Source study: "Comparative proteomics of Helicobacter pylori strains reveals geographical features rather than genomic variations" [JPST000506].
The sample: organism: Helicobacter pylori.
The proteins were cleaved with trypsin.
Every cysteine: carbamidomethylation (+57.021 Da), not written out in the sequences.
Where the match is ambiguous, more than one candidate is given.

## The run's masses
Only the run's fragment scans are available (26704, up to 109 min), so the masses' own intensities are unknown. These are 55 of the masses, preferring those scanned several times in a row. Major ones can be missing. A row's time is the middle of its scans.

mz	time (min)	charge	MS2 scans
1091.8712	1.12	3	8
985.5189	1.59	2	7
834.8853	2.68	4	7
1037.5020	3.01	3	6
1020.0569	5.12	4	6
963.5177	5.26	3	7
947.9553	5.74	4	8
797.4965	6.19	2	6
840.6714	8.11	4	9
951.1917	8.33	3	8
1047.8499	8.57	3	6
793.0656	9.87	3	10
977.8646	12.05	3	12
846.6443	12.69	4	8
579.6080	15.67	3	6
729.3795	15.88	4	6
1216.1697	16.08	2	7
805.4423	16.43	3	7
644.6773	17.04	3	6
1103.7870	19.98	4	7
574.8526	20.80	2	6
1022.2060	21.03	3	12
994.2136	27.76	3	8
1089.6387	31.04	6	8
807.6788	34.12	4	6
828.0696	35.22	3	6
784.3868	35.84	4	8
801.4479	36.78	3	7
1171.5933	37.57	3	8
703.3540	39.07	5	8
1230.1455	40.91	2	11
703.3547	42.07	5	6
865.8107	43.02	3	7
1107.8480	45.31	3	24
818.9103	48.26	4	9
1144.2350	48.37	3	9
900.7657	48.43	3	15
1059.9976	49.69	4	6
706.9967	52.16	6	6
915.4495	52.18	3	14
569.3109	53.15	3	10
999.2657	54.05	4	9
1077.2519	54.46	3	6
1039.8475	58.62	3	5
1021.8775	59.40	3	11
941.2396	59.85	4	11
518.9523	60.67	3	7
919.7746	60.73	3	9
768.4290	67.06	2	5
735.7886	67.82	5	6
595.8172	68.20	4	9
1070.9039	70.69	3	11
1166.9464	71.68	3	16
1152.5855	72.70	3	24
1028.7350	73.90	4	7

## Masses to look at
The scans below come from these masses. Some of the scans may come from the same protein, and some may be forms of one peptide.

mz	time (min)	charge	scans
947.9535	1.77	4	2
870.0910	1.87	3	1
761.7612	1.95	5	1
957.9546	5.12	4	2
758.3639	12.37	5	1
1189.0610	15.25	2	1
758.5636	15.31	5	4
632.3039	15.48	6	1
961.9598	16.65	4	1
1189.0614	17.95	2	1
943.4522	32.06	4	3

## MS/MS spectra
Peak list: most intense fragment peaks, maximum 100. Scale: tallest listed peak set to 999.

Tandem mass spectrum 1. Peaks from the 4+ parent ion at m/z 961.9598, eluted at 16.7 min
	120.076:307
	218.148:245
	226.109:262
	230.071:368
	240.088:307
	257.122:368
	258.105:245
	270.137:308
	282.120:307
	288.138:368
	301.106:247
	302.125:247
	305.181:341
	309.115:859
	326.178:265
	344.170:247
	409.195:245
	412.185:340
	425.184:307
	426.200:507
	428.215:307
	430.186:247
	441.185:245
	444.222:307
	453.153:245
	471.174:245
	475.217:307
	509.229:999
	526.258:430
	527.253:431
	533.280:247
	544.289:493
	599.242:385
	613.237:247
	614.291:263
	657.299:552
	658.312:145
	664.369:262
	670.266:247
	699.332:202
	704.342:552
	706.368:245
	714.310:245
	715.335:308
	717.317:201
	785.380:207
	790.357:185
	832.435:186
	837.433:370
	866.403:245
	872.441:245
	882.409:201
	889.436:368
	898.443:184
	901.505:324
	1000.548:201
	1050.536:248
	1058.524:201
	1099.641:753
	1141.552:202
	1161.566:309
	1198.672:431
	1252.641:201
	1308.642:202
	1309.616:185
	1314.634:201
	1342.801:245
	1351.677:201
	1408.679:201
Marked peaks: {"y2": 218.148, "y3": 305.181, "y7-NH3 2+": 344.170, "y5": 533.280, "b7-H2O": 670.266, "y7": 704.342, "b8": 785.380, "y17 2+": 872.441, "y9": 889.436, "y12": 1161.566, "y13": 1308.642}
What it could be: {"[Gln->pyro-Glu]-QASITM[Oxidation]GPSGNSGAAAAFLDAALAQHVFNSANAGNDLSAK": "60%"}
From: a variant or close relative of Adhesin (alpB, A0PAR3), if the peptide is right

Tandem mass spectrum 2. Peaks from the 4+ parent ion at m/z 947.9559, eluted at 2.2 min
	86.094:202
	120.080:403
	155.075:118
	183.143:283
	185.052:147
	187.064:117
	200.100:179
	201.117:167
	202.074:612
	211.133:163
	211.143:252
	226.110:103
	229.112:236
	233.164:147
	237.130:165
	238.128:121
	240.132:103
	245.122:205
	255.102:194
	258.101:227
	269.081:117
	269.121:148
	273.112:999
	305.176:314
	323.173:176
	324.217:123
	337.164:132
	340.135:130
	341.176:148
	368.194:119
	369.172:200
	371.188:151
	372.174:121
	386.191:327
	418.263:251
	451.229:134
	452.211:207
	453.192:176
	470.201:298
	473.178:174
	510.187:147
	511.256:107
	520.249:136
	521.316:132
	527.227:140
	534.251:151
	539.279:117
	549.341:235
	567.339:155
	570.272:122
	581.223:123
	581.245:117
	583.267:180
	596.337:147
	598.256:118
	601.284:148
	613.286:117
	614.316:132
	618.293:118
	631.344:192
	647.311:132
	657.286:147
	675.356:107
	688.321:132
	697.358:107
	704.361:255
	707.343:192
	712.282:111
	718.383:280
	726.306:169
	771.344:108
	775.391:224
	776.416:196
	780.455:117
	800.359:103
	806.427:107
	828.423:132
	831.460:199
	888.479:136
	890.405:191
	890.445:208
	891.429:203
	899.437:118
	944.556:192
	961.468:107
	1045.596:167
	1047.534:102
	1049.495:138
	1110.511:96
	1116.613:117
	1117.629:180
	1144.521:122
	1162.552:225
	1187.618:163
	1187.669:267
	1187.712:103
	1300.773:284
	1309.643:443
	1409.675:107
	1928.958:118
Marked peaks: {"L/I immonium": 86.094, "F immonium": 120.080, "b2": 200.100, "y2-NH3": 201.117, "b3-H2O": 269.121, "y3": 305.176, "internal AQH": 337.164, "b4-H2O": 368.194, "b4-NH3": 369.172, "internal LDAA": 371.188, "b4": 386.191, "y4": 418.263, "internal PSGNGG": 470.201, "b6-NH3": 601.284, "b6": 618.293, "y6": 647.311, "b7-H2O": 657.286, "y7": 704.361, "y8": 775.391, "y16-H2O 2+": 828.423, "y9": 890.405, "y10": 961.468, "y21-NH3 2+": 1049.495, "b13": 1144.521, "y12": 1162.552, "y13": 1309.643, "y19": 1928.958}
What it could be: {"QASVTMGPSGNGGAAGAFLDAALAQHVFNSAN[Deamidated]AGNDLSAK": "80%", "QASVTMGPSGNGGAAGAFLDAALAQHVFN[Deamidated]SANAGNDLSAK": "5%"}
From: a variant or close relative of Adhesin (alpB, A0PAR3)

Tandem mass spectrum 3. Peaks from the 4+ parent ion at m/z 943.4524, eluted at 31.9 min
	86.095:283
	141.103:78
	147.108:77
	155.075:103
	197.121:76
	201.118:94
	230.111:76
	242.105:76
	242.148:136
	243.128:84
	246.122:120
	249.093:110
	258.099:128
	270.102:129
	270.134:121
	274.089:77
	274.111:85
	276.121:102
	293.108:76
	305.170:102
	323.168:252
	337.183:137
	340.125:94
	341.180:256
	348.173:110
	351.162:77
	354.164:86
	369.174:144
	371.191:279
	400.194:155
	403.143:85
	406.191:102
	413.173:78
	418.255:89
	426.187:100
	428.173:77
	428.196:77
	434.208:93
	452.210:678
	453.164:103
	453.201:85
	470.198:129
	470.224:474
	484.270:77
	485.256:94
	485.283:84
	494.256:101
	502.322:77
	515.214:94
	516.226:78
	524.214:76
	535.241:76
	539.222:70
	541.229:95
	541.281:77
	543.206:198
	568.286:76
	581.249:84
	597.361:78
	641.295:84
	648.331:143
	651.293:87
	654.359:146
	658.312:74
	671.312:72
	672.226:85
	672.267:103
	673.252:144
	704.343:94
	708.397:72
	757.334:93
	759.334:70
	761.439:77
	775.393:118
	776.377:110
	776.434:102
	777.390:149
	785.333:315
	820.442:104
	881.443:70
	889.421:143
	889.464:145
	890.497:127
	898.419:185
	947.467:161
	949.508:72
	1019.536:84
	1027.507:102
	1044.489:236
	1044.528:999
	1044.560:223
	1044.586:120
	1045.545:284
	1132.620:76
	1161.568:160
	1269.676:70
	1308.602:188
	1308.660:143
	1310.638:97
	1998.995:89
Marked peaks: {"L/I immonium": 86.095, "y1": 147.108, "a2": 155.075, "y2-NH3": 201.118, "a3": 242.105, "b3": 270.102, "y3": 305.170, "a4": 341.180, "b4-H2O": 351.162, "b4": 369.174, "internal LDAA": 371.191, "internal PSGNG": 413.173, "y4": 418.255, "b5-H2O": 452.210, "b5-NH3": 453.201, "internal PSGNGG": 470.198, "b5": 470.224, "y12 2+": 581.249, "b7": 658.312, "y7": 704.343, "y8": 775.393, "y9": 889.421, "y12": 1161.568, "y13": 1308.602, "y20": 1998.995}
What it could be: {"[Gln->pyro-Glu]-QASVTMGPSGNGGAAGAFLDAALAQHVFNSANAGNDLSAK": "90%"}
From: a variant or close relative of Adhesin (alpB, A0PAR3)

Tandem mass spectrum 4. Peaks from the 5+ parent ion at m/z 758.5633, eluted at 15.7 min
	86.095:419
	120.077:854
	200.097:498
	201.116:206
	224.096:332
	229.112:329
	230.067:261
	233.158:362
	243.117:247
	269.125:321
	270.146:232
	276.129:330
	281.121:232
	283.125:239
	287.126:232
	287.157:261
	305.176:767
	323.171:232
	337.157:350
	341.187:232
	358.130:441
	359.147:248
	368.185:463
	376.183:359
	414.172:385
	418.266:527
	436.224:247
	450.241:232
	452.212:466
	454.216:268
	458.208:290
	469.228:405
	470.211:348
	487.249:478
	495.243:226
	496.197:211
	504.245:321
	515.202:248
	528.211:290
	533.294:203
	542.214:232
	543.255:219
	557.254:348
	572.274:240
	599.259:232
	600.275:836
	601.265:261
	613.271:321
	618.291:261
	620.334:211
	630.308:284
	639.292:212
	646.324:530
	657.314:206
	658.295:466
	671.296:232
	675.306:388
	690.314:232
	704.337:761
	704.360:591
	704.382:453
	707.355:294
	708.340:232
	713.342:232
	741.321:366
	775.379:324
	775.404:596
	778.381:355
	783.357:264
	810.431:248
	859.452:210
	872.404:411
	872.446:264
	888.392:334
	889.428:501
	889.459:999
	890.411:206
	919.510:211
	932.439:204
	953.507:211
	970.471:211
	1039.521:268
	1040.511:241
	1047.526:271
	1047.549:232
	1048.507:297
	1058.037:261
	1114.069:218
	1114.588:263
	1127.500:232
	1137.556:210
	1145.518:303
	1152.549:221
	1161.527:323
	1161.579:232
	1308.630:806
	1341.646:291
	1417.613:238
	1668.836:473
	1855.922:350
Against scan 3, the neutral mass is about 18.00 Da heavier. Recurring here: that scan's y3, y4, y7, y8, y9 and y13.
Marked peaks: {"L/I immonium": 86.095, "b2": 200.097, "y2-NH3": 201.116, "b3-H2O": 269.125, "internal GAF": 276.129, "b3": 287.126, "y3": 305.176, "internal AQH": 337.157, "internal AGND": 358.130, "b4-H2O": 368.185, "internal FLD": 376.183, "y4": 418.266, "y9-H2O 2+": 436.224, "internal LAQH": 450.241, "b5-H2O": 469.228, "b5-NH3": 470.211, "b5": 487.249, "y5": 533.294, "y12-H2O 2+": 572.274, "b6-H2O": 600.275, "b6-NH3": 601.265, "b6": 618.291, "y6-NH3": 630.308, "y13-NH3 2+": 646.324, "b7-H2O": 657.314, "b7-NH3": 658.295, "b7": 675.306, "y14 2+": 704.337, "y7": 704.360, "y8": 775.404, "y17 2+": 872.404, "y9": 889.428, "y11": 1047.526, "y21-H2O 2+": 1048.507, "y22 2+": 1114.069, "y22 2+ 13C": 1114.588, "b13-H2O": 1127.500, "b13": 1145.518, "y12": 1161.527, "y13": 1308.630}
What it could be: {"QASVTMGPSGN[Deamidated]GGAAGAFLDAALAQHVFNSANAGNDLSAK": "70%", "QASVTMGPSGNGGAAGAFLDAALAQHVFNSANAGNDLSAK selected as M+1": "15%"}
From: a variant or close relative of Adhesin (alpB, A0PAR3)

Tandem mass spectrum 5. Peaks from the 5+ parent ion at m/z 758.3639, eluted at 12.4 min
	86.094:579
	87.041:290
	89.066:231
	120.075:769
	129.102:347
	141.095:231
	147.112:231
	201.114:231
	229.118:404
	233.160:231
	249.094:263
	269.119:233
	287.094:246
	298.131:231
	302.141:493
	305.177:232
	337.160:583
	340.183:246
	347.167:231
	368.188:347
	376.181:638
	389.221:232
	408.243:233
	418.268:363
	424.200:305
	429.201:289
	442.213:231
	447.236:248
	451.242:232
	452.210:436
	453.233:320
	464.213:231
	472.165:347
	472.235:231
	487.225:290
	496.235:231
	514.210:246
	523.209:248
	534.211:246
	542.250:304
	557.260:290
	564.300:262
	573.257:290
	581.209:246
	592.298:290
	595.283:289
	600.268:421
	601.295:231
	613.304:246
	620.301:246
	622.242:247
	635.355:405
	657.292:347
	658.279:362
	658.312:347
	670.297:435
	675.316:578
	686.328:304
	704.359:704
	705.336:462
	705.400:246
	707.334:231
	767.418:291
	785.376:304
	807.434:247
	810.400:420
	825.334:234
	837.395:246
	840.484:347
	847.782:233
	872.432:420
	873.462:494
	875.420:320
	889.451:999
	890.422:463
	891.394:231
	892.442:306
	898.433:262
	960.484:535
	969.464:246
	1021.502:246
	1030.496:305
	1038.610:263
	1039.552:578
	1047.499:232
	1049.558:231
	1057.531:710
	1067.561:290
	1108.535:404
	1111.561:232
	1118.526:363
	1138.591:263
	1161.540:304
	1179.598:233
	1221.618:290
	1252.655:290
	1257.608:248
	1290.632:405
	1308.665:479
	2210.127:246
Against scan 3, this peptide measures about 17.00 Da heavier. The peaks in common include scan 3's y1, y3 and y7. Moved by the same mass: that scan's b7 to 675.316.
Marked peaks: {"L/I immonium": 86.094, "y1-H2O": 129.102, "y1": 147.112, "b3-H2O": 269.119, "y3": 305.177, "internal AQH": 337.160, "internal AGAF": 347.167, "b4-H2O": 368.188, "internal GAFL": 389.221, "y4": 418.268, "y10-NH3 2+": 472.235, "b6-H2O": 600.268, "b7-H2O": 657.292, "b7-NH3": 658.279, "b7": 675.316, "y7-H2O": 686.328, "y7": 704.359, "y21 3+": 705.336, "y17 2+": 872.432, "y9": 889.451, "b10-H2O": 898.433, "y10": 960.484, "b11": 1030.496, "y11": 1047.499, "y21 2+": 1057.531, "y12": 1161.540, "y13-H2O": 1290.632, "y13": 1308.665, "y22-NH3": 2210.127}
What it could be: {"QASVTMGPSGNGGAAGAFLDAALAQHVFNSANAGNDLSAK": "90%"}
From: a variant or close relative of Adhesin (alpB, A0PAR3)

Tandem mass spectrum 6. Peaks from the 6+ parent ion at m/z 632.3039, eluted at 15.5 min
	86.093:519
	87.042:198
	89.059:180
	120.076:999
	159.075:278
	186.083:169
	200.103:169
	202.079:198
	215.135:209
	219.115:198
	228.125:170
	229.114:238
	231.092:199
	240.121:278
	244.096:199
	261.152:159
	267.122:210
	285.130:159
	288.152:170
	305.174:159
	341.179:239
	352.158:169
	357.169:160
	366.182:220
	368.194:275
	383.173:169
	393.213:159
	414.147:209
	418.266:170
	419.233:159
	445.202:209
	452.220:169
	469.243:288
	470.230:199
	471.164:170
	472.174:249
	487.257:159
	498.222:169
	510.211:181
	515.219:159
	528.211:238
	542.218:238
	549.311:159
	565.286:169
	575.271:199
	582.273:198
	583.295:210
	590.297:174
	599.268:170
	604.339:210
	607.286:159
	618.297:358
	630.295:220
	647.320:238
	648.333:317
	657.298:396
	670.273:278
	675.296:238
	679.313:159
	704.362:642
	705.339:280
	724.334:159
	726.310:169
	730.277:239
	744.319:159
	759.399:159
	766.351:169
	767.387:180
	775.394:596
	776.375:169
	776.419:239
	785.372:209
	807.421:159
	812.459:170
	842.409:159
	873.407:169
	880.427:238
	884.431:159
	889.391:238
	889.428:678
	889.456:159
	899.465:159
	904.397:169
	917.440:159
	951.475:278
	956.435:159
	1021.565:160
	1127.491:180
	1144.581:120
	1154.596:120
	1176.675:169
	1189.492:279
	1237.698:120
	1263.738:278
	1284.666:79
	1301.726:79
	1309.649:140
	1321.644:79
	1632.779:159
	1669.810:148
Marked peaks: {"L/I immonium": 86.093, "internal GGA": 186.083, "b2": 200.103, "y3-NH3": 288.152, "y3": 305.174, "b4-H2O": 368.194, "y4": 418.266, "b5-H2O": 469.243, "b5-NH3": 470.230, "b5": 487.257, "a6": 590.297, "b6": 618.297, "y6-NH3": 630.295, "y6": 647.320, "b7-H2O": 657.298, "b7": 675.296, "y7": 704.362, "y21 3+": 705.339, "y8": 775.394, "y9": 889.428, "b13-H2O": 1127.491}
What it could be: {"QASVTMGPSGN[Deamidated]GGAAGAFLDAALAQHVFNSANAGNDLSAK": "40%", "QASVTMGPSGNGGAAGAFLDAALAQHVFN[Deamidated]SANAGNDLSAK": "30%", "QASVTMGPSGNGGAAGAFLDAALAQHVFNSANAGNDLSAK selected as M+1": "10%"}
From: a variant or close relative of Adhesin (alpB, A0PAR3)

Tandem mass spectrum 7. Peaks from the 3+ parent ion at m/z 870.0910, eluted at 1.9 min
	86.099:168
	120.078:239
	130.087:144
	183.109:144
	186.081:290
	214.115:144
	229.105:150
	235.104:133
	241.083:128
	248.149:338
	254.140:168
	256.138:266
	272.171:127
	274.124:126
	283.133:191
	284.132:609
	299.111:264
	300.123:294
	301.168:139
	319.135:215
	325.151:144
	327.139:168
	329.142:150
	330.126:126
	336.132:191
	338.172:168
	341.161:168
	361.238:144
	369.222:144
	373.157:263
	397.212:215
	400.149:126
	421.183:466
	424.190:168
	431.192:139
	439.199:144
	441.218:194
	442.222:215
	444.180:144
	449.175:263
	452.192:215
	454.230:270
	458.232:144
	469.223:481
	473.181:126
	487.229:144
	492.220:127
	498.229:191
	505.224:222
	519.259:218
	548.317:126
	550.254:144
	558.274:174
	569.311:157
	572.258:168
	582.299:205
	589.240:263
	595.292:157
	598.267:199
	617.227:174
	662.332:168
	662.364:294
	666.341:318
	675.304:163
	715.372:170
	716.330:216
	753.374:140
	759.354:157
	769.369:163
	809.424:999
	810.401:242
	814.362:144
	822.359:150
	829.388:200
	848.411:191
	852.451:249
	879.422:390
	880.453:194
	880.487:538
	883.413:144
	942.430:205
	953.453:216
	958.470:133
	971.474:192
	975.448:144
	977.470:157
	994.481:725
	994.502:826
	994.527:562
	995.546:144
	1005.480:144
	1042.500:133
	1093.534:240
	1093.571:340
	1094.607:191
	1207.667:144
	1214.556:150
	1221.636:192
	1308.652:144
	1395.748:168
Marked peaks: {"L/I immonium": 86.099, "y1-NH3": 130.087, "b2": 186.081, "b3": 283.133, "internal GNF": 319.135, "y3": 361.238, "internal AFN[Ammonia-loss]G": 373.157, "a4": 441.218, "internal FN[Ammonia-loss]GF": 449.175, "b4-NH3": 452.192, "b4": 469.223, "y5-NH3": 548.317, "b5": 582.299, "y6": 662.364, "b7": 753.374, "y7": 809.424, "y16-H2O 2+": 810.401, "y8": 880.453, "b8-NH3": 883.413, "b9-H2O": 953.453, "b9": 971.474, "y9-NH3": 977.470, "y9": 994.502, "y20-NH3 2+": 1005.480, "b10": 1042.500, "y10": 1093.571, "y11": 1221.636, "y12": 1308.652}
What it could be: {"ANPWLGNFAAGNSSQVNAFN[Ammonia-loss]GFITK": "50%"}
From: Adhesin (alpB, A0PAR3), if the peptide is right

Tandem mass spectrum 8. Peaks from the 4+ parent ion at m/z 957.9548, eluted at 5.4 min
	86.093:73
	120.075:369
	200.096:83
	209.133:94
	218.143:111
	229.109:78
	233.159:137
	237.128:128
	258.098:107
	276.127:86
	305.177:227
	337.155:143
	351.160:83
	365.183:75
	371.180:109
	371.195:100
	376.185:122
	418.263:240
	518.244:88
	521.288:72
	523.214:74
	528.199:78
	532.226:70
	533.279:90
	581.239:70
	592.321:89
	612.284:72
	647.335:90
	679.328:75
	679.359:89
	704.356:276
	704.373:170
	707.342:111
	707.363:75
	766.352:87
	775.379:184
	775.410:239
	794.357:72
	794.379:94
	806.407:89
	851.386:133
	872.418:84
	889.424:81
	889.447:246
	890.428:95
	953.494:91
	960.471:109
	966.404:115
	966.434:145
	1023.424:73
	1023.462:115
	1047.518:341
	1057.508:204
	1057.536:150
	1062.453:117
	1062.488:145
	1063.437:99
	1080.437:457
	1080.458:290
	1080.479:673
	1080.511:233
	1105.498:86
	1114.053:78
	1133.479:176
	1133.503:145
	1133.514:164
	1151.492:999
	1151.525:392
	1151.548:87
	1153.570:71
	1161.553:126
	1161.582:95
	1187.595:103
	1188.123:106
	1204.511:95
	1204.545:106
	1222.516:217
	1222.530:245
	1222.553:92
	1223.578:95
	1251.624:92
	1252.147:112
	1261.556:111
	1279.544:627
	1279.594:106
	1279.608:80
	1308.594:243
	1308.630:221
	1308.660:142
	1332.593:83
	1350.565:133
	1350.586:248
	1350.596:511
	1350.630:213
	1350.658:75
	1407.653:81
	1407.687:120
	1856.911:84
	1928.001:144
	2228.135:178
Marked peaks: {"L/I immonium": 86.093, "y2": 218.143, "y3": 305.177, "b4-H2O": 365.183, "internal LDAA": 371.195, "internal FLD": 376.185, "y4": 418.263, "y5": 533.279, "y6": 647.335, "y7": 704.356, "y8": 775.410, "y17 2+": 872.418, "y9": 889.447, "y10": 960.471, "y11": 1047.518, "y21 2+": 1057.508, "y22 2+": 1114.053, "y12": 1161.553, "y23 2+": 1187.595, "b27-H2O 2+": 1252.147, "y13": 1308.630, "y14": 1407.687, "y18": 1856.911, "y19": 1928.001}
What it could be: {"[Gln->pyro-Glu]-QASITMGPSGNSGAAAAFLDAALAQHVFNSANAGNDLSAK": "90%"}
From: a variant or close relative of Adhesin (alpB, A0PAR3)

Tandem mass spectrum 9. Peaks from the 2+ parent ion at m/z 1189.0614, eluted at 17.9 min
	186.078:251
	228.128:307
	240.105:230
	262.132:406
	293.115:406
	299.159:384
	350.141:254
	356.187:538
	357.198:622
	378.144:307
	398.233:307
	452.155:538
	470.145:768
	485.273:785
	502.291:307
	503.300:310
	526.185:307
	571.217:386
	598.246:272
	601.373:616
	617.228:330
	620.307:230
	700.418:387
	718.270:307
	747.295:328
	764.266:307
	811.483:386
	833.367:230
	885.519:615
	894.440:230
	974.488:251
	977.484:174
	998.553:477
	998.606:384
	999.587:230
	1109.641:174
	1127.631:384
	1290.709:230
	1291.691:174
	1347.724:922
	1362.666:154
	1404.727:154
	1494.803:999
Marked peaks: {"internal YE": 293.115, "internal GYE": 350.141, "b5-H2O": 470.145, "y4-NH3": 485.273, "y4": 502.291, "y5": 601.373, "b6-H2O": 617.228, "y6": 700.418, "b7-CH4SO": 718.270, "b7-H2O": 764.266, "y7-NH3": 811.483, "y8": 885.519, "y9": 998.606, "y10-H2O": 1109.641, "y10": 1127.631, "y11": 1290.709, "y12": 1347.724, "y13": 1494.803}
What it could be: {"EEDGGFM[Oxidation]TFGYELGQVVQQVK": "90%"}
From: Adhesin (alpB, A0PAR3)

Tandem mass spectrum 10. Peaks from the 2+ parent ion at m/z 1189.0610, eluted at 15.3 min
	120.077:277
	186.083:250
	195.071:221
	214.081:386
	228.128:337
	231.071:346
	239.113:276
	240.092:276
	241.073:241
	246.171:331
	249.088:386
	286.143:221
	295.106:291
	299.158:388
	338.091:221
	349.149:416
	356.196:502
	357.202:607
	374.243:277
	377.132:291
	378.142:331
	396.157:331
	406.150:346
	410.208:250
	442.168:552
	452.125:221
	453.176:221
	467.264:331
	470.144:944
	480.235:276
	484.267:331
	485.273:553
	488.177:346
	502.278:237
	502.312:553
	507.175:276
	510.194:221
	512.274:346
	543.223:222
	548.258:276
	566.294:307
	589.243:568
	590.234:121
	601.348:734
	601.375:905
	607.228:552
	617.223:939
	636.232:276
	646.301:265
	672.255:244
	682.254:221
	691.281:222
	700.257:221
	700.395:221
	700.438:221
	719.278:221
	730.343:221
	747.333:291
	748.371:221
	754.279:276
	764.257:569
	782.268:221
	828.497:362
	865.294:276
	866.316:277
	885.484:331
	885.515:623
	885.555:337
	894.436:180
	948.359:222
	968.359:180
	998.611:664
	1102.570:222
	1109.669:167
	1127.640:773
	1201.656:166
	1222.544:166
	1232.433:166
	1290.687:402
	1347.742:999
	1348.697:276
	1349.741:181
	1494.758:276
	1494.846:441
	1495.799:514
Same precursor as scan 9, but 3 min earlier. The peaks in common include that scan's y5, y8, y9, y10, y11 and y12.
Marked peaks: {"b2-H2O": 241.073, "internal VQQ": 356.196, "y3-NH3": 357.202, "y3": 374.243, "internal FM[Oxidation]T": 396.157, "internal GFM[Oxidation]T": 453.176, "b5-H2O": 470.144, "y4-NH3": 485.273, "b5": 488.177, "y4": 502.312, "internal FM[Oxidation]TF": 543.223, "y5": 601.375, "b6-H2O": 617.223, "y6": 700.438, "a7": 754.279, "b7-H2O": 764.257, "b7": 782.268, "y7": 828.497, "b8-H2O": 865.294, "y8": 885.515, "y9": 998.611, "y10-H2O": 1109.669, "y10": 1127.640, "b11-H2O": 1232.433, "y11": 1290.687, "y12": 1347.742, "y13": 1494.758}
What it could be: {"EEDGGFM[Oxidation]TFGYELGQVVQQVK": "99%"}
From: Adhesin (alpB, A0PAR3)

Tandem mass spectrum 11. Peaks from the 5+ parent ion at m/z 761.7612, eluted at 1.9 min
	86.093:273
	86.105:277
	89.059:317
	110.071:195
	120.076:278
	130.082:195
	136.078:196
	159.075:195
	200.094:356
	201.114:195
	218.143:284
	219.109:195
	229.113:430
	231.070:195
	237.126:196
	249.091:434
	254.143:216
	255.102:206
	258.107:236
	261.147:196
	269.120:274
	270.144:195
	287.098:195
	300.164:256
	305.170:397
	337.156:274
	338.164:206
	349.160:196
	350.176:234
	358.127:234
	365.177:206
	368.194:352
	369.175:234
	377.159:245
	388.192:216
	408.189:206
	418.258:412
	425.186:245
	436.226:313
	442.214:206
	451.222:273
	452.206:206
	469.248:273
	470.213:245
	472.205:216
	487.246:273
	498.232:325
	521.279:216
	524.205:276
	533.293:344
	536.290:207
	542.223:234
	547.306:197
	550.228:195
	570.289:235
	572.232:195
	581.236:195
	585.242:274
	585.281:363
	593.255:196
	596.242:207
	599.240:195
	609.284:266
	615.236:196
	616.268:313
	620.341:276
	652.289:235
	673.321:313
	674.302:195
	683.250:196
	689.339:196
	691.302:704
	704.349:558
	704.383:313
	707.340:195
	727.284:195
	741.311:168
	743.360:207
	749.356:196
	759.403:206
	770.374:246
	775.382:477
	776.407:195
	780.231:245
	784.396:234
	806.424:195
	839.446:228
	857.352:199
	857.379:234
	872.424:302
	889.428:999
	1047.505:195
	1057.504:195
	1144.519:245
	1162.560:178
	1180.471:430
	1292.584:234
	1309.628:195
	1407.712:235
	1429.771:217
Compared with scan 5, the neutral mass is about 16.99 Da heavier. Recurring here: scan 5's y3, y4, y7, y11 and y17 2+.
Marked peaks: {"L/I immonium": 86.093, "H immonium": 110.071, "y1-NH3": 130.082, "b2": 200.094, "y2-NH3": 201.114, "y2": 218.143, "internal DAA": 258.107, "b3-H2O": 269.120, "internal GND": 287.098, "y3": 305.170, "internal AQH": 337.156, "internal AGND": 358.127, "b4-H2O": 368.194, "b4-NH3": 369.175, "y8 2+": 388.192, "y4": 418.258, "y9-H2O 2+": 436.226, "b5-H2O": 469.248, "b5-NH3": 470.213, "y10-NH3 2+": 472.205, "b5": 487.246, "y5": 533.293, "b6-CH4SO": 570.289, "b6-H2O": 616.268, "b7-H2O": 673.321, "b7-NH3": 674.302, "b7": 691.302, "y7": 704.349, "b8-H2O": 770.374, "y8": 775.382, "b9-H2O": 857.379, "y17 2+": 872.424, "y9": 889.428, "y11": 1047.505, "y21 2+": 1057.504, "y12-NH3": 1144.519, "y14": 1407.712}
What it could be: {"QASVTM[Oxidation]GPSGN[Deamidated]GGAAGAFLDAALAQHVFNSANAGNDLSAK": "85%"}
From: a variant or close relative of Adhesin (alpB, A0PAR3)

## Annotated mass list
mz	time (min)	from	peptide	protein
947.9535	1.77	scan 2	QASVTMGPSGNGGAAGAFLDAALAQHVFNSAN[Deamidated]AGNDLSAK (site uncertain)	a variant or close relative of alpB
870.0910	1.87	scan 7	ANPWLGNFAAGNSSQVNAFN[Ammonia-loss]GFITK (uncertain)	alpB, if the peptide is right
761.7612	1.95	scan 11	QASVTM[Oxidation]GPSGN[Deamidated]GGAAGAFLDAALAQHVFNSANAGNDLSAK	a variant or close relative of alpB
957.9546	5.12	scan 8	[Gln->pyro-Glu]-QASITMGPSGNSGAAAAFLDAALAQHVFNSANAGNDLSAK	a variant or close relative of alpB
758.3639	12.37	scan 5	QASVTMGPSGNGGAAGAFLDAALAQHVFNSANAGNDLSAK	a variant or close relative of alpB
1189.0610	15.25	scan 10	EEDGGFM[Oxidation]TFGYELGQVVQQVK	alpB
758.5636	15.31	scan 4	QASVTMGPSGN[Deamidated]GGAAGAFLDAALAQHVFNSANAGNDLSAK (modification uncertain)	a variant or close relative of alpB
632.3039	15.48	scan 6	QASVTMGPSGN[Deamidated]GGAAGAFLDAALAQHVFNSANAGNDLSAK (uncertain)	a variant or close relative of alpB
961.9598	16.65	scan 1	[Gln->pyro-Glu]-QASITM[Oxidation]GPSGNSGAAAAFLDAALAQHVFNSANAGNDLSAK (uncertain)	a variant or close relative of alpB, if the peptide is right
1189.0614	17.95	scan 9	EEDGGFM[Oxidation]TFGYELGQVVQQVK	alpB
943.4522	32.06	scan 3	[Gln->pyro-Glu]-QASVTMGPSGNGGAAGAFLDAALAQHVFNSANAGNDLSAK	a variant or close relative of alpB

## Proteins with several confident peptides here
- Scans 2, 3, 4, 5, 6, 8, 9, 10 and 11: 3 peptides of Adhesin (alpB, A0PAR3) or of its close relatives. Scans 1 and 7 may belong here too.